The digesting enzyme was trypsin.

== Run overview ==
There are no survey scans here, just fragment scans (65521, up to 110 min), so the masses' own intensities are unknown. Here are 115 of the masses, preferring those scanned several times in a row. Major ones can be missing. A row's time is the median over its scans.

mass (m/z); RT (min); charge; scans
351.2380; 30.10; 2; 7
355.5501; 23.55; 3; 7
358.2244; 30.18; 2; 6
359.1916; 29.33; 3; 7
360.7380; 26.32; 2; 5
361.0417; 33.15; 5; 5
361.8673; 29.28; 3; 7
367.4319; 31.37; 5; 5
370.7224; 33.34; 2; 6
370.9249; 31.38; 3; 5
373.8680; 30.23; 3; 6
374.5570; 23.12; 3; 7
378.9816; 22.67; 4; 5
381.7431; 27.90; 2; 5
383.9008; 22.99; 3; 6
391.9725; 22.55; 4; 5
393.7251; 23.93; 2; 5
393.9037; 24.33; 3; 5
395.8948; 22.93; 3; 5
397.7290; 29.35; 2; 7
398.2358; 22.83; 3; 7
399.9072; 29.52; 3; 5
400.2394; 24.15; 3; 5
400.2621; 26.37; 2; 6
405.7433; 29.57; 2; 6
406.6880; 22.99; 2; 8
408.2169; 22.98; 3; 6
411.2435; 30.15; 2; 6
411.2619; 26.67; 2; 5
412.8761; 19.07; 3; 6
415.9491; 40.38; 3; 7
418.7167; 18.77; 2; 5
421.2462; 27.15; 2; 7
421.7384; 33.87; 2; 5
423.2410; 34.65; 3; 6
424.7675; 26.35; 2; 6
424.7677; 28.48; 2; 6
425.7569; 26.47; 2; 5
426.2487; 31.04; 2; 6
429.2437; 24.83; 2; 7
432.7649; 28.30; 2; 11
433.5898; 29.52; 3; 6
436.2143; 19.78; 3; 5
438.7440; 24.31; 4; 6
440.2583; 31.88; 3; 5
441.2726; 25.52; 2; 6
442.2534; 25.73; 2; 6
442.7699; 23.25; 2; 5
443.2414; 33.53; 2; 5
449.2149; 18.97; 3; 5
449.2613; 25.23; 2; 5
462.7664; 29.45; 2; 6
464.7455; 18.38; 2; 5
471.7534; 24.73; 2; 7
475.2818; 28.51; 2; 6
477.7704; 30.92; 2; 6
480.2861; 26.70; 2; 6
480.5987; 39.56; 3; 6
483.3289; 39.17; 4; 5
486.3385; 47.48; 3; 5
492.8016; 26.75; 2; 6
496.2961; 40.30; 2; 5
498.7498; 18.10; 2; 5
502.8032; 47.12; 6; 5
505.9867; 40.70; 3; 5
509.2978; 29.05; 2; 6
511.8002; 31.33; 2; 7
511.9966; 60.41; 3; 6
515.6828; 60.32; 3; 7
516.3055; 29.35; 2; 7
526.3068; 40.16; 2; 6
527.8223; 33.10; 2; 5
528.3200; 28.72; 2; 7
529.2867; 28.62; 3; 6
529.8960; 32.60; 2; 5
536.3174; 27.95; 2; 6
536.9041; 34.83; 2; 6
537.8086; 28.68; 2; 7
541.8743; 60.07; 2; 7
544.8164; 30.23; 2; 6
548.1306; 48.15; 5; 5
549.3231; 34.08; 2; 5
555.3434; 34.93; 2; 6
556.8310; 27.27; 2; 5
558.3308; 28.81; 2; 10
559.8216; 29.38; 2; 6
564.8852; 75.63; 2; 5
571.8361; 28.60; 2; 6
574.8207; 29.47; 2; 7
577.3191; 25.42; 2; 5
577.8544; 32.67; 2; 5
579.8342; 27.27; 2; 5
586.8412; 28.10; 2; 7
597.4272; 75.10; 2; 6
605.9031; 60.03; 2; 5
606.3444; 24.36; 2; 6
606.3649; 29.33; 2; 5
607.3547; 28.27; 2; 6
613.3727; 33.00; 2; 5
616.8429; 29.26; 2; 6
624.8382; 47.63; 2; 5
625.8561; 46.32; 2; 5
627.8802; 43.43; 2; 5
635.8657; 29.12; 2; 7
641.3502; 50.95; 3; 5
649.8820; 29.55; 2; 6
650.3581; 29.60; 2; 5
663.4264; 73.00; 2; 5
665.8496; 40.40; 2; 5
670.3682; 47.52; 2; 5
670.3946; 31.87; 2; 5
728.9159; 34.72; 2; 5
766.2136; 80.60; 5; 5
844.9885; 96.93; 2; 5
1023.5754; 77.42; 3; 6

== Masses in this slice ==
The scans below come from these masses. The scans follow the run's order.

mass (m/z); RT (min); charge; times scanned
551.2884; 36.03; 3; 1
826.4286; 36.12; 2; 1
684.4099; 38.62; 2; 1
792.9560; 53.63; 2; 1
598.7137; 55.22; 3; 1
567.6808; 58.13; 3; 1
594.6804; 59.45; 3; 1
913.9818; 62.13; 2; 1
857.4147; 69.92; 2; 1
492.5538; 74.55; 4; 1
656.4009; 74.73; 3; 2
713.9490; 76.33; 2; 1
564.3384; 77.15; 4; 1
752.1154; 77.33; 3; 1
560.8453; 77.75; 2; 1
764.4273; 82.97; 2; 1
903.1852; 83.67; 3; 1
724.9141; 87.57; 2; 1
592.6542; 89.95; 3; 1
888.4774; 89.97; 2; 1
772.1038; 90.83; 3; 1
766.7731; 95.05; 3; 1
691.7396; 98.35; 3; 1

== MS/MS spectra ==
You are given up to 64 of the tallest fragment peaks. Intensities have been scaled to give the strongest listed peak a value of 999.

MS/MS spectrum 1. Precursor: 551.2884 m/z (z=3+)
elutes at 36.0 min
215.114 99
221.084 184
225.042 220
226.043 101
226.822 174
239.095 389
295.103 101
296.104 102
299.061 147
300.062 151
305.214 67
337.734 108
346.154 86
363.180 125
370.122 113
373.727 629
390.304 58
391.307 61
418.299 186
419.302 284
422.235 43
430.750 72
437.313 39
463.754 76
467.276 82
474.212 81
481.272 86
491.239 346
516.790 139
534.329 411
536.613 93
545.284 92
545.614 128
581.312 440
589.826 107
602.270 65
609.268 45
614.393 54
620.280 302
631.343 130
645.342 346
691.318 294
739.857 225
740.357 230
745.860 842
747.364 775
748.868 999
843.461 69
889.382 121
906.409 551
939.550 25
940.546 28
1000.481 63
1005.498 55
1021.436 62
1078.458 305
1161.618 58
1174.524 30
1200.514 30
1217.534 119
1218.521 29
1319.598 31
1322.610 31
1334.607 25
Ion assignments: 363.180 y3 +MGR, 491.239 y4 +Q, 620.280 y5 +E, 691.318 y6 +A, 906.409 y8 +NT, 1021.436 y9 +D, 1078.458 y10 +G, 418.299 b1 +[TMTpro]-L, 373.727 b4^2 +RGD, 430.750 b5^2 +N, 481.272 b6^2 +T, 516.790 b7^2 +A, 1161.618 b8 +E, 581.312 b8^2, 645.342 b9^2 +Q, 215.114 y2-NH3, 346.154 y3-NH3, 474.212 y4-NH3, 602.270 y5-H2O, 889.382 y8-NH3, 1217.534 y11-NH3, 609.268 y11-NH3^2, 614.393 b3-NH3, 843.461 b5-NH3, 422.235 b5-NH3^2, 390.304 a1, 545.284 precursor-H2O^3, 545.614 precursor-NH3^3, 305.214 cleaved tag
Candidate peptides:
#1 [TMTpro]-LRGDNTAEQMGR (0.99)

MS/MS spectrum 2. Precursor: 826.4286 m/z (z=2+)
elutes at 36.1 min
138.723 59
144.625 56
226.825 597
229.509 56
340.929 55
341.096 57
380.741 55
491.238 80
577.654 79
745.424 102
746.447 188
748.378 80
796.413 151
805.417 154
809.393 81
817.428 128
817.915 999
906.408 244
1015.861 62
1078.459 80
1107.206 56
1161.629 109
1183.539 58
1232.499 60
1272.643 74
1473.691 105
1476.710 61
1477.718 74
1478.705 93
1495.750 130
Same neutral mass as scan 1, in a different charge state and at about the same time. The peaks in common include scan 1's b8, y4, y8 and y10.
Ion assignments: 491.238 y4, 906.408 y8, 1078.459 y10 +GD, 746.447 b4, 1161.629 b8, 1477.718 b11 +QMG, 1272.643 b9-NH3, 817.428 precursor-H2O^2, 817.915 precursor-NH3^2
Candidate peptides:
#1 [TMTpro]-LRGDNTAEQMGR (0.90)

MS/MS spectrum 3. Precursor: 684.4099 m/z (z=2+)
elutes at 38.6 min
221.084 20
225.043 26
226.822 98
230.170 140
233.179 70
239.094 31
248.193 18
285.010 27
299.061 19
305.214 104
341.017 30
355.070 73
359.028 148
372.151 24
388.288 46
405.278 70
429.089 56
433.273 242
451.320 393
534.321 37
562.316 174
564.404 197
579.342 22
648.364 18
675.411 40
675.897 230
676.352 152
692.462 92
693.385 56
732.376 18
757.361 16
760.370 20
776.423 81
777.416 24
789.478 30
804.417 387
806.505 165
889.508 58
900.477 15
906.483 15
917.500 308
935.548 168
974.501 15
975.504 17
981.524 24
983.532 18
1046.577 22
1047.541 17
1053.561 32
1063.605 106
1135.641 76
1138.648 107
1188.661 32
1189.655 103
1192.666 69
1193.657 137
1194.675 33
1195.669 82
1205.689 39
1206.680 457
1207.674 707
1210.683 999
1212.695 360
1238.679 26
Ion assignments: 451.320 y1 +K[TMTpro], 564.404 y2 +L, 692.462 y4 +GA, 806.505 y5 +N, 935.548 y6 +E, 433.273 b1 +[TMTpro]-Q, 562.316 b2 +E, 676.352 b3 +N, 804.417 b5 +GA, 917.500 b6 +L, 789.478 y5-NH3, 900.477 b6-NH3, 405.278 a1, 534.321 a2, 648.364 a3, 776.423 a5, 889.508 a6, 675.411 precursor-H2O^2, 675.897 precursor-NH3^2, 372.151 int ENGA, 305.214 cleaved tag
Candidate peptides:
#1 [TMTpro]-QENGALK[TMTpro] (0.60)
#2 another sequence or form (0.40)

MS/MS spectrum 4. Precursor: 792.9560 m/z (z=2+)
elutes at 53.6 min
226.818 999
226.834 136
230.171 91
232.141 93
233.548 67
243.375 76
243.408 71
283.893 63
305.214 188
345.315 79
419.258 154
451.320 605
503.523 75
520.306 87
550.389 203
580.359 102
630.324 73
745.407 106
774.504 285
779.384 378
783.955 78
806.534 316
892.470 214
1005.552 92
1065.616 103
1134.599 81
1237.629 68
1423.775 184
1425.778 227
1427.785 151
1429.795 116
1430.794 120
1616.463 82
Ion assignments: 451.320 y1 +K[TMTpro], 580.359 y2 +E, 806.534 y4 +LI, 1065.616 y7 +SGN[Deamidated], 419.258 b1 +[TMTpro]-N, 520.306 b2 +T, 779.384 b5 +SGN[Deamidated], 892.470 b6 +L, 1005.552 b7 +I, 1134.599 b8 +E, 783.955 precursor-H2O^2, 305.214 cleaved tag
Candidate peptides:
#1 [TMTpro]-NTSGN[Deamidated]LIEK[TMTpro] (0.98)

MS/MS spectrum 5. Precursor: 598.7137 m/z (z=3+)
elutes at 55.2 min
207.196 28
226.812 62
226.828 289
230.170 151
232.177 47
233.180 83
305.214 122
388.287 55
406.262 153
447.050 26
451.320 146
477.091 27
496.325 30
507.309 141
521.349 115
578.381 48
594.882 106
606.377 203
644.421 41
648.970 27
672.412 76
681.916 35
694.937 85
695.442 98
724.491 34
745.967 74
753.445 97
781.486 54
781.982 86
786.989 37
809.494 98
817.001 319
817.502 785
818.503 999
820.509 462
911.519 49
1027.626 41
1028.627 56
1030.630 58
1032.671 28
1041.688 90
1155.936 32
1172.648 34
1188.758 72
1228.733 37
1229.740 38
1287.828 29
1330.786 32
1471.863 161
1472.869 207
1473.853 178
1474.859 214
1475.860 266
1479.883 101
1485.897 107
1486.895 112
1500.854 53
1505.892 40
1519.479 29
Ion assignments: 451.320 y1 +K[TMTpro], 1041.688 y4 +GTK[TMTpro], 521.349 y4^2, 1188.758 y5 +F, 594.882 y5^2, 1287.828 y6 +V, 644.421 y6^2, 694.937 y7^2 +T, 406.262 b1 +[TMTpro]-T, 507.309 b2 +T, 606.377 b3 +V, 753.445 b4 +F, 911.519 b6 +GT, 672.412 b7^2 +K[TMTpro], 578.381 a3, 305.214 cleaved tag, 695.442 y7^2+i
Candidate peptides:
#1 [TMTpro]-TTVFGTK[TMTpro]K[TMTpro] (0.99)

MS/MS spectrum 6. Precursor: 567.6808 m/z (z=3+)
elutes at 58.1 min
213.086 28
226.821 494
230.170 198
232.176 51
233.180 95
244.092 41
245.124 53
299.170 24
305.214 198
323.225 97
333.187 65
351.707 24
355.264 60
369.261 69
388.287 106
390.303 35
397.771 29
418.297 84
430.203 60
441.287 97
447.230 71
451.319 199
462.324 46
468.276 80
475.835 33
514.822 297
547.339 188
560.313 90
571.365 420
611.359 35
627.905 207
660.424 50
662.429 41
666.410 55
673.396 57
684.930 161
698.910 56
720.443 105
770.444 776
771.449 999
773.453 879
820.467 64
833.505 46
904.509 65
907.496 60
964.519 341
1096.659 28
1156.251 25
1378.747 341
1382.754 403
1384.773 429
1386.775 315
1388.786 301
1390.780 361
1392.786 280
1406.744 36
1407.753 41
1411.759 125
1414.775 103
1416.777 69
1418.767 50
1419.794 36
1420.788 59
Ion assignments: 333.187 y3 +ASR, 447.230 y4 +N, 560.313 y5 +I, 673.396 y6 +L, 820.467 y7 +F, 907.496 y8 +S, 964.519 y9 +G, 369.261 b1^2 +[TMTpro]-K[TMTpro], 397.771 b2^2 +G, 441.287 b3^2 +S, 514.822 b4^2 +F, 571.365 b5^2 +L, 627.905 b6^2 +I, 684.930 b7^2 +N, 720.443 b8^2 +A, 245.124 y2-NH3, 430.203 y4-NH3, 299.170 int INA, 305.214 cleaved tag
Candidate peptides:
#1 [TMTpro]-K[TMTpro]GSFLINASR (0.99)

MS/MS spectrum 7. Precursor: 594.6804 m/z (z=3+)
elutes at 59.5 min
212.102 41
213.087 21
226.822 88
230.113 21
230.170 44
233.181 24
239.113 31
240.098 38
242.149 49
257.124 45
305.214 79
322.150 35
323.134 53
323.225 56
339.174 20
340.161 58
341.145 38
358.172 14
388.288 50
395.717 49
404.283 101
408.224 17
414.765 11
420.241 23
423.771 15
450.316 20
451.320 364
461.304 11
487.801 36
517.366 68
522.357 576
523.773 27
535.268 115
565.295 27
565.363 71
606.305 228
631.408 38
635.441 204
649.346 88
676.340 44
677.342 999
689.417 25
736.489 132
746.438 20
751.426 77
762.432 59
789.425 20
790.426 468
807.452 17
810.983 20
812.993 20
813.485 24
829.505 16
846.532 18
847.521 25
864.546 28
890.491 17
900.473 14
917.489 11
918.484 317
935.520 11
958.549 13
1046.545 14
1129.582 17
Ion assignments: -
Candidate peptides: unknown

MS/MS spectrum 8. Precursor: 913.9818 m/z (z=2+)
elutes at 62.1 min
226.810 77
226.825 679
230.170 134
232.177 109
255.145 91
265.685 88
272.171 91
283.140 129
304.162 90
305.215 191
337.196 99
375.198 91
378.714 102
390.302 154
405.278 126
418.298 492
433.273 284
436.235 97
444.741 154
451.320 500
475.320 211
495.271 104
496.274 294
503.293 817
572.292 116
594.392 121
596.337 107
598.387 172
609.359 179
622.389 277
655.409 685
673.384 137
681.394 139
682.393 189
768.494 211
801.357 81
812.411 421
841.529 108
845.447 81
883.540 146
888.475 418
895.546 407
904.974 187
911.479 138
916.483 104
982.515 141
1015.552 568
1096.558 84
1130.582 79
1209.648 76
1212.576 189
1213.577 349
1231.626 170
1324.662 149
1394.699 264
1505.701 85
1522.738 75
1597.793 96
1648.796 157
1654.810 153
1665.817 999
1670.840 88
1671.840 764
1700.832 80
Ion assignments: 503.293 y4, 845.447 y7 +NLD, 916.483 y8 +A, 1015.552 y9 +V, 1130.582 y10 +D, 1231.626 y11 +T, 1394.699 y12 +Y, 433.273 b1 +[TMTpro]-Q, 596.337 b2 +Y, 812.411 b4 +TD, 911.479 b5 +V, 982.515 b6 +A, 1096.558 b7 +N, 1209.648 b8 +L, 1324.662 b9 +D, 405.278 a1, 904.974 precursor-H2O^2, 305.215 cleaved tag
Candidate peptides:
#1 [TMTpro]-QYTDVANLDQISR (0.99)

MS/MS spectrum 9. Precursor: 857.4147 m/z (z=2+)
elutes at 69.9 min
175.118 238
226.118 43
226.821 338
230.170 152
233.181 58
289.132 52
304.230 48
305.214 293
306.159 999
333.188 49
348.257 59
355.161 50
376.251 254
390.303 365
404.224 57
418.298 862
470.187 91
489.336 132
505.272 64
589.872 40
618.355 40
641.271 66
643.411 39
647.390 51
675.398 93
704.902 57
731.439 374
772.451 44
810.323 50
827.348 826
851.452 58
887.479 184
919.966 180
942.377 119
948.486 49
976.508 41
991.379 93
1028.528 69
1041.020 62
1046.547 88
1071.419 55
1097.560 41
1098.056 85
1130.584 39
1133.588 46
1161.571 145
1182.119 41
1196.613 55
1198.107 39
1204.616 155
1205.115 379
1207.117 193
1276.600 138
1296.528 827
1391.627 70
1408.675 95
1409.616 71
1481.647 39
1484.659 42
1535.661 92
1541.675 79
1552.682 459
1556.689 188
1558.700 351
Ion assignments: 175.118 y1 +R, 306.159 y2 +M, 641.271 y5 +GYD, 827.348 y6 +W, 942.377 y7 +D, 1071.419 y8 +E, 1296.528 y10 +PQ, 418.298 b1 +[TMTpro]-L, 643.411 b3 +PQ, 772.451 b4 +E, 887.479 b5 +D, 1130.584 b7 +WG, 1408.675 b9 +YD, 289.132 y2-NH3, 810.323 y6-NH3, 390.303 a1, 226.118 int PQ, 355.161 int PQE, 470.187 int PQED, 305.214 cleaved tag
Candidate peptides:
#1 [TMTpro]-LPQEDWGYDMR (0.99)

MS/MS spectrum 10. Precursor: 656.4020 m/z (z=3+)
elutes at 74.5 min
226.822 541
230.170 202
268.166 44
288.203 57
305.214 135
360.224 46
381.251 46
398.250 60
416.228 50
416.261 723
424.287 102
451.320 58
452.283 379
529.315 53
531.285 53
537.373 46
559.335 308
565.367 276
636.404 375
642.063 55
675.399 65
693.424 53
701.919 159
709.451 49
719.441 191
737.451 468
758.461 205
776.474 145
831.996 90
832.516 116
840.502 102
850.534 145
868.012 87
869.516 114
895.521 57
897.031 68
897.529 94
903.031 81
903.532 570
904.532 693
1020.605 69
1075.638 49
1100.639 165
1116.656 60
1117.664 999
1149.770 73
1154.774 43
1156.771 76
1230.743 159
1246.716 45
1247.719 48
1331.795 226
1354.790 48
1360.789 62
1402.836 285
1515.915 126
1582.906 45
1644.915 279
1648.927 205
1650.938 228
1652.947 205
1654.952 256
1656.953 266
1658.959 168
Ion assignments: 288.203 y2 +LR, 416.261 y3 +Q, 531.285 y4 +D, 1020.605 y6 +GK[TMTpro], 1117.664 y7 +P, 559.335 y7^2, 1230.743 y8 +L, 1331.795 y9 +T, 1402.836 y10 +A, 701.919 y10^2, 1515.915 y11 +L, 758.461 y11^2, 452.283 b1 +[TMTpro]-F, 565.367 b2 +L, 636.404 b3 +A, 737.451 b4 +T, 850.534 b5 +L, 776.474 b9^2, 840.502 b10^2 +Q, 398.250 y3-H2O, 1100.639 y7-NH3, 719.441 b4-H2O, 832.516 b5-H2O, 424.287 a1, 537.373 a2, 709.451 a4, 268.166 int LPG, 305.214 cleaved tag
Candidate peptides:
#1 [TMTpro]-FLATLPGK[TMTpro]DQLR (0.99)

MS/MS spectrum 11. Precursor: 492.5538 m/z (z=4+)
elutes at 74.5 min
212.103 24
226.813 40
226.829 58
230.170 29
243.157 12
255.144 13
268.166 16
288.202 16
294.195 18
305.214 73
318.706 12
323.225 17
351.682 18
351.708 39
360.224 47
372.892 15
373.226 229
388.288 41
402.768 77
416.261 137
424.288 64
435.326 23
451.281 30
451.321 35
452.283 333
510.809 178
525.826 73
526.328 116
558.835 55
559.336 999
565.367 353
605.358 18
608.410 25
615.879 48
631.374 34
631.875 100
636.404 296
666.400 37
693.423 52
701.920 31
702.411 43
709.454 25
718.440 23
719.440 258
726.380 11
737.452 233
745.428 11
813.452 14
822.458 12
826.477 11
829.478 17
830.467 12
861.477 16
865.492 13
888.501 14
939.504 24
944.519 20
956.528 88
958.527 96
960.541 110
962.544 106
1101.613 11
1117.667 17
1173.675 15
Same neutral mass as scan 10, in a different charge state and at about the same time. Recurring here: scan 10's b2, b3, b4, y2, y3, y7, y7^2 and y10^2.
Ion assignments: 288.202 y2 +LR, 416.261 y3 +Q, 510.809 y6^2 +GK[TMTpro]D, 1117.667 y7 +P, 559.336 y7^2, 373.226 y7^3, 615.879 y8^2 +L, 666.400 y9^2 +T, 701.920 y10^2 +A, 452.283 b1 +[TMTpro]-F, 565.367 b2 +L, 636.404 b3 +A, 737.452 b4 +T, 719.440 b4-H2O, 424.288 a1, 608.410 a3, 709.454 a4, 268.166 int LPG, 605.358 int GK[TMTpro]D, 702.411 int PGK[TMTpro]D, 830.467 int PGK[TMTpro]DQ, 305.214 cleaved tag
Candidate peptides:
#1 [TMTpro]-FLATLPGK[TMTpro]DQLR (0.99)

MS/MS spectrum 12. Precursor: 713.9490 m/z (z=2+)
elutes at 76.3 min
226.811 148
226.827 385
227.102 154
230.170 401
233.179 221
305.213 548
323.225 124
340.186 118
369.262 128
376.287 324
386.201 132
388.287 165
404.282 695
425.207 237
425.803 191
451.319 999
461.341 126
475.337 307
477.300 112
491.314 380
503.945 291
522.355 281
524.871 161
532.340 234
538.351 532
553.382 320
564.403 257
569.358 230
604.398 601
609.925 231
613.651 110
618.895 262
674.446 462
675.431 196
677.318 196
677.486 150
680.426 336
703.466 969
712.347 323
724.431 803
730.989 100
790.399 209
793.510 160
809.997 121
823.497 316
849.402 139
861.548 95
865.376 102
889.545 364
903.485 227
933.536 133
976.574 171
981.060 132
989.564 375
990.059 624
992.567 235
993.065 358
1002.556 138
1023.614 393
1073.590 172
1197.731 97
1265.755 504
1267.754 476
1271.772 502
Ion assignments: 451.319 y1 +K[TMTpro], 538.351 y2 +S, 724.431 y3 +W, 823.497 y4 +V, 1023.614 y6 +SL, 404.282 b1 +[TMTpro]-V, 491.314 b2 +S, 604.398 b3 +L, 703.466 b4 +V, 889.545 b5 +W, 976.574 b6 +S, 376.287 a1, 861.548 a5, 305.213 cleaved tag
Candidate peptides:
#1 [TMTpro]-VSLVWSK[TMTpro] (0.98)
Probable second peptide in the scan: [TMTpro]-TDK[TMTpro]IAVLLGGTSAER, charge 3, m/z 713.76; its peaks: 677.318 y7, 790.399 y8, 903.485 y9, 1002.556 y10, 1073.590 y11

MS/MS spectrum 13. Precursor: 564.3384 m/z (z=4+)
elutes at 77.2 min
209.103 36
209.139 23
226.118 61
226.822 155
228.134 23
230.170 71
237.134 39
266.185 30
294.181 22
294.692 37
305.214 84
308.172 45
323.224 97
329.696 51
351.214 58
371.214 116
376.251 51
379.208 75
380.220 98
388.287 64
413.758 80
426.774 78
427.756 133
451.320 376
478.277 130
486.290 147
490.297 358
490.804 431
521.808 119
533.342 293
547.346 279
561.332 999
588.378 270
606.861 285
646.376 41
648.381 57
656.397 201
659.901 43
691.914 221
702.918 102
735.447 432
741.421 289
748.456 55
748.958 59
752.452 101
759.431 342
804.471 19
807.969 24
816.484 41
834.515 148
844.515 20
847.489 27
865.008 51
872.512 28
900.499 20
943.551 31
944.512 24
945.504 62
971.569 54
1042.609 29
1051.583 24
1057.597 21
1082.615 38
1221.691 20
Ion assignments: 451.320 y1 +K[TMTpro], 588.378 y2 +H, 294.692 y2^2, 735.447 y3 +F, 834.515 y4 +V, 971.569 y5 +H, 486.290 y5^2, 521.808 y6^2 +A, 606.861 y8^2 +GI, 656.397 y9^2 +V, 691.914 y10^2 +A, 748.456 y11^2 +L, 376.251 b1 +[TMTpro]-A, 490.297 b3 +GG, 561.332 b4 +A, 759.431 b6 +PT, 872.512 b7 +L, 943.551 b8 +A, 741.421 b6-H2O, 844.515 a7, 209.103 int AH, 209.139 int HV-CO, 226.118 int GAP, 228.134 int AVG, 237.134 int HV, 308.172 int AHV, 379.208 int GIAH, 305.214 cleaved tag, 748.958 y11^2+i
Candidate peptides:
#1 [TMTpro]-AGGAPTLAVGIAHVFHK[TMTpro] (0.99)

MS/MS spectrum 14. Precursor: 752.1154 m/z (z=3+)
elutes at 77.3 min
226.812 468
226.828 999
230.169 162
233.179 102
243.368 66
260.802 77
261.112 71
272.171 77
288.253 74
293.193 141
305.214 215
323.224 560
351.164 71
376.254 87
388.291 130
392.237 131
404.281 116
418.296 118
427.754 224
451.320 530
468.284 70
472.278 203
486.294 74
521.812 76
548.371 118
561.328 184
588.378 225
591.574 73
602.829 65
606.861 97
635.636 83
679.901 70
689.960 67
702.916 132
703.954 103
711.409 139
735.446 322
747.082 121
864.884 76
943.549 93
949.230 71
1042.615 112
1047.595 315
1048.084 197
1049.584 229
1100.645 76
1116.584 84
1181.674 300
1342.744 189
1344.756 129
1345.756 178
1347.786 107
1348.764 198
The same neutral mass as scan 13, at another charge and at about the same time. Recurring here: that scan's b4, b8, y1, y2, y3, y5^2, y6^2 and y8^2.
Ion assignments: 451.320 y1 +K[TMTpro], 588.378 y2 +H, 735.446 y3 +F, 486.294 y5^2 +HV, 521.812 y6^2 +A, 606.861 y8^2 +GI, 376.254 b1 +[TMTpro]-A, 561.328 b4 +GGA, 943.549 b8, 1042.615 b9 +V, 472.278 b3-H2O, 305.214 cleaved tag
Candidate peptides:
#1 [TMTpro]-AGGAPTLAVGIAHVFHK[TMTpro] (0.99)

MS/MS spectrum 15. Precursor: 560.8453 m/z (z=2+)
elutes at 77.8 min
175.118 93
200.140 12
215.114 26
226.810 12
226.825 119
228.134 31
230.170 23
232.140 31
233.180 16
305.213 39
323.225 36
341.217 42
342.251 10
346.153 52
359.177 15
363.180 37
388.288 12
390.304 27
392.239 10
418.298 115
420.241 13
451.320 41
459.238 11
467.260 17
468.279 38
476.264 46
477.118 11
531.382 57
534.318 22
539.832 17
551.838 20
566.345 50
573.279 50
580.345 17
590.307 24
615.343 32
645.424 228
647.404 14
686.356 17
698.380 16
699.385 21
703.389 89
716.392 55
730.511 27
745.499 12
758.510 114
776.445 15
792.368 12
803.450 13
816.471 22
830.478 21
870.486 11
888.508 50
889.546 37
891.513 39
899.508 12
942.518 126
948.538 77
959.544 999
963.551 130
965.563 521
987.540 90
Ion assignments: 175.118 y1 +R, 232.140 y2 +G, 363.180 y3 +M, 476.264 y4 +L, 590.307 y5 +N, 703.389 y6 +L, 418.298 b1 +[TMTpro]-I, 531.382 b2 +L, 645.424 b3 +N, 758.510 b4 +L, 889.546 b5 +M, 215.114 y2-NH3, 346.153 y3-NH3, 459.238 y4-NH3, 573.279 y5-NH3, 390.304 a1, 730.511 a4, 551.838 precursor-H2O^2, 341.217 int LNL, 359.177 int NLM, 305.213 cleaved tag
Candidate peptides:
#1 [TMTpro]-ILNLMGR (0.99)

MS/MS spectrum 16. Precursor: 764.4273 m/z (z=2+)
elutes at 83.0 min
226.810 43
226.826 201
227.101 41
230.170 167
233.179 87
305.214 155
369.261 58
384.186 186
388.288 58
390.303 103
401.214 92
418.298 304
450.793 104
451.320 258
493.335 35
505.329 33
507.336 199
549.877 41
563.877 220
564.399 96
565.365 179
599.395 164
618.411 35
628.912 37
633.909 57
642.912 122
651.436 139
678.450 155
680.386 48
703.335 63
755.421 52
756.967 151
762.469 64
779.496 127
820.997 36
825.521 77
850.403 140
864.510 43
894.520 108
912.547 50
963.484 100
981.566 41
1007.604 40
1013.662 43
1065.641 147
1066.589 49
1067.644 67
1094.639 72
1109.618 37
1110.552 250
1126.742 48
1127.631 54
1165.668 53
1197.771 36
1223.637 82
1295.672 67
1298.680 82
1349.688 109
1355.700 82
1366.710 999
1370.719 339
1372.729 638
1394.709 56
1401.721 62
Ion assignments: 401.214 y3 +PER, 703.335 y6 +SSQ, 850.403 y7 +F, 963.484 y8 +I, 1110.552 y9 +F, 418.298 b1 +[TMTpro]-L, 565.365 b2 +F, 678.450 b3 +I, 825.521 b4 +F, 912.547 b5 +S, 1127.631 b7 +SQ, 384.186 y3-NH3, 981.566 b6-H2O, 1109.618 b7-H2O, 390.303 a1, 755.421 precursor-H2O^2, 305.214 cleaved tag
Candidate peptides:
#1 [TMTpro]-LFIFSSQPER (0.99)
Probable second peptide in the scan: [TMTpro]-K[TMTpro]YLLASLDQSLK[TMTpro], charge 3, m/z 764.48; its peaks: 451.320 y1, 564.399 y2, 651.436 y3, 779.496 y4, 894.520 y5, 1007.604 y6, 1013.662 b3, 1094.639 y7, 1126.742 b4, 1165.668 y8

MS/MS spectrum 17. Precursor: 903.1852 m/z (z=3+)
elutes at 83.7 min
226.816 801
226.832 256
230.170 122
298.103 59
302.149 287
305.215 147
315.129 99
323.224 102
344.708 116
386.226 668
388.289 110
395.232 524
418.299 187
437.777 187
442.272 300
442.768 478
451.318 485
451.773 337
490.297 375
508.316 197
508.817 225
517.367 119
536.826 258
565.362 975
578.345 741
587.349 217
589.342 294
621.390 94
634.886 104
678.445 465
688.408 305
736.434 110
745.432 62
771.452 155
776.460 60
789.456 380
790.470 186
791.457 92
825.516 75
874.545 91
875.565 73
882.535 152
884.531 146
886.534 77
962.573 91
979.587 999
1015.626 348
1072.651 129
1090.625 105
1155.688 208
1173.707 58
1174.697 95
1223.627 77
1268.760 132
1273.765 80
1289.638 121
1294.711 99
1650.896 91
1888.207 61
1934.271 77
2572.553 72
Ion assignments: 451.318 y1 +K[TMTpro], 565.362 y2 +N, 678.445 y3 +I, 825.516 y4 +F, 882.535 y5 +G, 979.587 y6 +P, 490.297 y6^2, 442.272 b1 +[TMTpro]-H, 589.342 b2 +F, 688.408 b3 +V, 344.708 b3^2, 789.456 b4 +T, 395.232 b4^2, 451.773 b5^2 +I, 1015.626 b6 +L, 508.316 b6^2, 1072.651 b7 +G, 536.826 b7^2, 587.349 b8^2 +T, 736.434 b11^2 +IQG, 1090.625 y7-NH3, 771.452 b4-H2O, 386.226 b4-H2O^2, 884.531 b5-H2O, 442.768 b5-H2O^2, 1155.688 b8-H2O, 578.345 b8-H2O^2, 1268.760 b9-H2O, 634.886 b9-H2O^2, 302.149 int PGF, 315.129 int QGE, 305.215 cleaved tag, 508.817 b6^2+i
Candidate peptides:
#1 [TMTpro]-HFVTILGTIQGEQPGFINK[TMTpro] (0.99)

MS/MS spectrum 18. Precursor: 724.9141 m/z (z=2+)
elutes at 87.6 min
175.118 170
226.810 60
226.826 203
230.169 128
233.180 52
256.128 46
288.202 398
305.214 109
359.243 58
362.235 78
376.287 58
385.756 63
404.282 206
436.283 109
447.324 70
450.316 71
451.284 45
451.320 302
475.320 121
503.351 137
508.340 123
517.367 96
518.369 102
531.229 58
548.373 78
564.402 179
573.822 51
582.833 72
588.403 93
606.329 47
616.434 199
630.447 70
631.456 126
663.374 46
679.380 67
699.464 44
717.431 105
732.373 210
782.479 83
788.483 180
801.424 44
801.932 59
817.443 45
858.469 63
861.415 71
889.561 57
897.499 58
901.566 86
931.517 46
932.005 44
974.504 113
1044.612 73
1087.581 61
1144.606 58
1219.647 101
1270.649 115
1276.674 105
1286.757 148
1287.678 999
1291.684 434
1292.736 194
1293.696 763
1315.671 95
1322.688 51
Ion assignments: 175.118 y1 +R, 732.373 y7, 861.415 y8 +E, 974.504 y9 +L, 1087.581 y10 +I, 362.235 b1 +[TMTpro]-G, 475.320 b2 +I, 588.403 b3 +L, 788.483 b5 +EA, 901.566 b6 +L, 531.229 y5-NH3, 447.324 a2, 305.214 cleaved tag
Candidate peptides:
#1 [TMTpro]-GILEALMGNAR (0.99)
Probable second peptide in the scan: [TMTpro]-VVITATQM[Oxidation]LDSMIK[TMTpro], charge 3, m/z 725.42; its peaks: 451.320 y1, 503.351 b2, 564.402 y2, 616.434 b3, 782.479 y4, 889.561 b6, 897.499 y5

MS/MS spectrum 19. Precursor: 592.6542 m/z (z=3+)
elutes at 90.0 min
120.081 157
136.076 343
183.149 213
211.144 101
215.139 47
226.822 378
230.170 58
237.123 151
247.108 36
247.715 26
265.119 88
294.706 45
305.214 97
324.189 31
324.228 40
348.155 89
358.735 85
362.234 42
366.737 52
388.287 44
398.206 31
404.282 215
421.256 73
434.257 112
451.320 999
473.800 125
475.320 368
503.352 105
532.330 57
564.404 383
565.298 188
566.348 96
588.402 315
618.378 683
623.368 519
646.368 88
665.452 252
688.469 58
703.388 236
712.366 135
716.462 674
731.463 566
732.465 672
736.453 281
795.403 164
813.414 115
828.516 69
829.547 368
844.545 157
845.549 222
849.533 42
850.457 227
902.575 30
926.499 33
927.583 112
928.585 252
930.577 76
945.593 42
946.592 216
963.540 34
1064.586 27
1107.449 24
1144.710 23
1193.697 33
Ion assignments: 421.256 y3 +FVR, 646.368 y5 +PQ, 703.388 y6 +G, 850.457 y7 +F, 963.540 y8 +L, 1064.586 y9 +T, 434.257 b1 +[TMTpro]-E, 565.298 b2 +M, 712.366 b3 +F, 813.414 b4 +T, 926.499 b5 +L, 795.403 b4-H2O, 120.081 Imm-F, 305.214 cleaved tag
Candidate peptides:
#1 [TMTpro]-EMFTLFGPQFVR (0.90)
Probable second peptide in the scan: [TMTpro]-VVDLLTYTIK[TMTpro], charge 3, m/z 591.71; its peaks: 451.320 y1, 503.352 b2, 564.404 y2, 618.378 b3, 665.452 y3, 731.463 b4, 828.516 y4, 844.545 b5, 945.593 b6

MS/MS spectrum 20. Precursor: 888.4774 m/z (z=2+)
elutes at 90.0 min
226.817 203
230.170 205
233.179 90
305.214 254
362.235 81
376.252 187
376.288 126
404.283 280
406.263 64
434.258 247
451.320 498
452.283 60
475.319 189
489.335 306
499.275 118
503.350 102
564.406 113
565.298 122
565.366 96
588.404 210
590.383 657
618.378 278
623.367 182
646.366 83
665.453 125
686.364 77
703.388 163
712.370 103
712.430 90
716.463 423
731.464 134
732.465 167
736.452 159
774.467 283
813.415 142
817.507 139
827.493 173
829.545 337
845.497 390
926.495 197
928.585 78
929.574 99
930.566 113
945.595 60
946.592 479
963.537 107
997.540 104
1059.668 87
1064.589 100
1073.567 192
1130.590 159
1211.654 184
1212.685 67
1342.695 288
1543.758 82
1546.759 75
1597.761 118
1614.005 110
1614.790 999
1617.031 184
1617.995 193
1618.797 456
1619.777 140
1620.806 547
The same neutral mass as scan 19, in a different charge state and at about the same time. Shared peaks include scan 19's b2, b3, b4, b5, y5, y6, y8 and y9.
Ion assignments: 646.366 y5, 703.388 y6 +G, 963.537 y8 +LF, 1064.589 y9 +T, 1211.654 y10 +F, 1342.695 y11 +M, 434.258 b1 +[TMTpro]-E, 565.298 b2 +M, 712.370 b3 +F, 813.415 b4 +T, 926.495 b5 +L, 1073.567 b6 +F, 1130.590 b7 +G, 686.364 y6-NH3, 406.263 a1, 305.214 cleaved tag
Candidate peptides:
#1 [TMTpro]-EMFTLFGPQFVR (0.99)
Probable second peptide in the scan: [TMTpro]-VVDLLTYTIK[TMTpro], charge 2, m/z 887.06; its peaks: 451.320 y1, 503.350 b2, 564.406 y2, 618.378 b3, 665.453 y3, 731.464 b4, 945.595 b6

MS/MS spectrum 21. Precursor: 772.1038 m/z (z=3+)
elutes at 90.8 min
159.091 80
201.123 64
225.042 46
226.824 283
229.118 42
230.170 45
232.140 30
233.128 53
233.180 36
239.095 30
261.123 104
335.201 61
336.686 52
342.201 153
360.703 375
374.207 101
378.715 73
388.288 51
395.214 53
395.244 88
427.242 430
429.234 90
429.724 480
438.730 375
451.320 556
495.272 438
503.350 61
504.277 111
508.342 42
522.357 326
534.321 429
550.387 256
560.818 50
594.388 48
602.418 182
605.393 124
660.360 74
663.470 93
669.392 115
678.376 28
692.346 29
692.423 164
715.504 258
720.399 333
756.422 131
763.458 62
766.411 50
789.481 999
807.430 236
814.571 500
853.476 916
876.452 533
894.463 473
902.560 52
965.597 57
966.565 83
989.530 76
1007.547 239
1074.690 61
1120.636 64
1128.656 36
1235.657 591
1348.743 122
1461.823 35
Ion assignments: 451.320 y1 +K[TMTpro], 522.357 y2 +A, 669.392 y3 +M[Oxidation], 335.201 y3^2, 756.422 y4 +S, 378.715 y4^2, 853.476 y5 +P, 427.242 y5^2, 966.565 y6 +I, 534.321 b3 +[TMTpro]-TGA, 720.399 b4 +W, 807.430 b5 +S, 894.463 b6 +S, 1007.547 b7 +L, 1120.636 b8 +L, 1235.657 b9 +D, 1348.743 b10 +I, 1461.823 b11 +I, 605.393 y3-CH4SO, 692.423 y4-CH4SO, 789.481 y5-CH4SO, 395.244 y5-CH4SO^2, 902.560 y6-CH4SO, 876.452 b6-H2O, 989.530 b7-H2O, 201.123 int SL, 229.118 int LD, 342.201 int LLD, 429.234 int SLLD, 159.091 Imm-W
Candidate peptides:
#1 [TMTpro]-TGAWSSLLDIIPSM[Oxidation]AK[TMTpro] (0.99)
Probable second peptide in the scan: [TMTpro]-VVVIVPYIYSSQLVK[TMTpro], charge 3, m/z 772.48; its peaks: 503.350 b2, 550.387 y2, 602.418 b3, 663.470 y3, 715.504 b4, 814.571 b5, 965.597 y6, 1074.690 b7, 1128.656 y7

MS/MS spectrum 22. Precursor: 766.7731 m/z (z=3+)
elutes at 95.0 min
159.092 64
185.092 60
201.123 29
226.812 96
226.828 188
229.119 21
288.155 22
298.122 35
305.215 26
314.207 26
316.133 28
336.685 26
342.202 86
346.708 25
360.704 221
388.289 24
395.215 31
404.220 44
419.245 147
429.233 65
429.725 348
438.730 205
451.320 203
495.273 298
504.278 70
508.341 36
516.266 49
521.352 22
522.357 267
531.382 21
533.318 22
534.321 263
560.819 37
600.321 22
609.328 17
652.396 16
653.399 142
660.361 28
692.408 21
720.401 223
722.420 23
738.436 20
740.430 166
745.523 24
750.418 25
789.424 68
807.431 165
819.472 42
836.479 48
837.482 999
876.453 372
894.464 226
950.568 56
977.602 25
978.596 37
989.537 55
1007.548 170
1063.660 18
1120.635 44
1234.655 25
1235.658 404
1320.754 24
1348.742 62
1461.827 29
Compared with scan 21, the neutral mass is about 15.99 Da lighter. The peaks in common include that scan's b6, b7, b8, b9, b10, b11, y1 and y2. Moved by the same mass, divided by the ion's charge: that scan's y3 to 653.399, y4 to 740.430, y5 to 837.482, y5^2 to 419.245, y6 to 950.568.
Ion assignments: 451.320 y1 +K[TMTpro], 522.357 y2 +A, 653.399 y3 +M, 740.430 y4 +S, 837.482 y5 +P, 419.245 y5^2, 950.568 y6 +I, 1063.660 y7 +I, 534.321 b3 +[TMTpro]-TGA, 720.401 b4 +W, 807.431 b5 +S, 894.464 b6 +S, 1007.548 b7 +L, 1120.635 b8 +L, 1235.658 b9 +D, 1348.742 b10 +I, 1461.827 b11 +I, 722.420 y4-H2O, 819.472 y5-H2O, 789.424 b5-H2O, 876.453 b6-H2O, 989.537 b7-H2O, 692.408 a4, 1320.754 a10, 185.092 int PS, 201.123 int SL, 229.119 int LD, 288.155 int SSL, 298.122 int PSM-H2O, 314.207 int SLL, 316.133 int PSM, 342.202 int LLD, 429.233 int SLLD, 159.092 Imm-W, 305.215 cleaved tag
Candidate peptides:
#1 [TMTpro]-TGAWSSLLDIIPSMAK[TMTpro] (0.99)

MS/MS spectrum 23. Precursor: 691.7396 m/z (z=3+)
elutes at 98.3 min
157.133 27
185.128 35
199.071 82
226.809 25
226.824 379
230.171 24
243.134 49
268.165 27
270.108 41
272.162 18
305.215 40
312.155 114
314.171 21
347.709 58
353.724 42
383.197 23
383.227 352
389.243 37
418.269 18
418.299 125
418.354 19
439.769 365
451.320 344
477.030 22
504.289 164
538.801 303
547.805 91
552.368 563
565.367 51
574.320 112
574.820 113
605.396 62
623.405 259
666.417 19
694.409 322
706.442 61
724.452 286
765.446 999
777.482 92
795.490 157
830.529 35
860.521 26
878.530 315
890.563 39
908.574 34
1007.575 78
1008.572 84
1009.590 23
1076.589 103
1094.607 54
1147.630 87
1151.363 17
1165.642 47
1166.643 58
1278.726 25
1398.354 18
Ion assignments: 451.320 y1 +K[TMTpro], 552.368 y2 +T, 623.405 y3 +A, 724.452 y4 +T, 795.490 y5 +A, 908.574 y6 +L, 418.299 b1 +[TMTpro]-I, 565.367 b2 +F, 694.409 b3 +E, 765.446 b4 +A, 878.530 b5 +L, 1007.575 b6 +E, 1094.607 b7 +S, 1165.642 b8 +A, 1278.726 b9 +L, 605.396 y3-H2O, 706.442 y4-H2O, 353.724 y4-H2O^2, 777.482 y5-H2O, 389.243 y5-H2O^2, 890.563 y6-H2O, 860.521 b5-H2O, 1076.589 b7-H2O, 1147.630 b8-H2O, 666.417 a3, 157.133 int AL-CO, 185.128 int AL, 243.134 int LE, 272.162 int SAL, 314.171 int EAL, 305.215 cleaved tag, 1008.572 b6+i, 1166.643 b8+i
Candidate peptides:
#1 [TMTpro]-IFEALESALATATK[TMTpro] (0.99)

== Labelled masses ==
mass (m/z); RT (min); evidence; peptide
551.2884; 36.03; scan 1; [TMTpro]-LRGDNTAEQMGR
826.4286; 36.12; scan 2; [TMTpro]-LRGDNTAEQMGR
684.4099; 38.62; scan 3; [TMTpro]-QENGALK[TMTpro] (uncertain)
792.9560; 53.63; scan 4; [TMTpro]-NTSGN[Deamidated]LIEK[TMTpro]
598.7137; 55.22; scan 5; [TMTpro]-TTVFGTK[TMTpro]K[TMTpro]
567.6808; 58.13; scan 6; [TMTpro]-K[TMTpro]GSFLINASR
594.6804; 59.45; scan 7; no label
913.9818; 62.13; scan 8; [TMTpro]-QYTDVANLDQISR
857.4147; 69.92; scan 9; [TMTpro]-LPQEDWGYDMR
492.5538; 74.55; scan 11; [TMTpro]-FLATLPGK[TMTpro]DQLR
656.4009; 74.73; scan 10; [TMTpro]-FLATLPGK[TMTpro]DQLR
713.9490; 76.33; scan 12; [TMTpro]-VSLVWSK[TMTpro]
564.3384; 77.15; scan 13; [TMTpro]-AGGAPTLAVGIAHVFHK[TMTpro]
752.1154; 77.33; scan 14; [TMTpro]-AGGAPTLAVGIAHVFHK[TMTpro]
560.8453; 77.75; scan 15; [TMTpro]-ILNLMGR
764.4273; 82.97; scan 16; [TMTpro]-LFIFSSQPER
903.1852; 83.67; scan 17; [TMTpro]-HFVTILGTIQGEQPGFINK[TMTpro]
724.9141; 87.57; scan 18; [TMTpro]-GILEALMGNAR
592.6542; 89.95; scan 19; [TMTpro]-EMFTLFGPQFVR
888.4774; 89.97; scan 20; [TMTpro]-EMFTLFGPQFVR
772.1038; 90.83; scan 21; [TMTpro]-TGAWSSLLDIIPSM[Oxidation]AK[TMTpro]
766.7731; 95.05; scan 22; [TMTpro]-TGAWSSLLDIIPSMAK[TMTpro]
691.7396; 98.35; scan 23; [TMTpro]-IFEALESALATATK[TMTpro]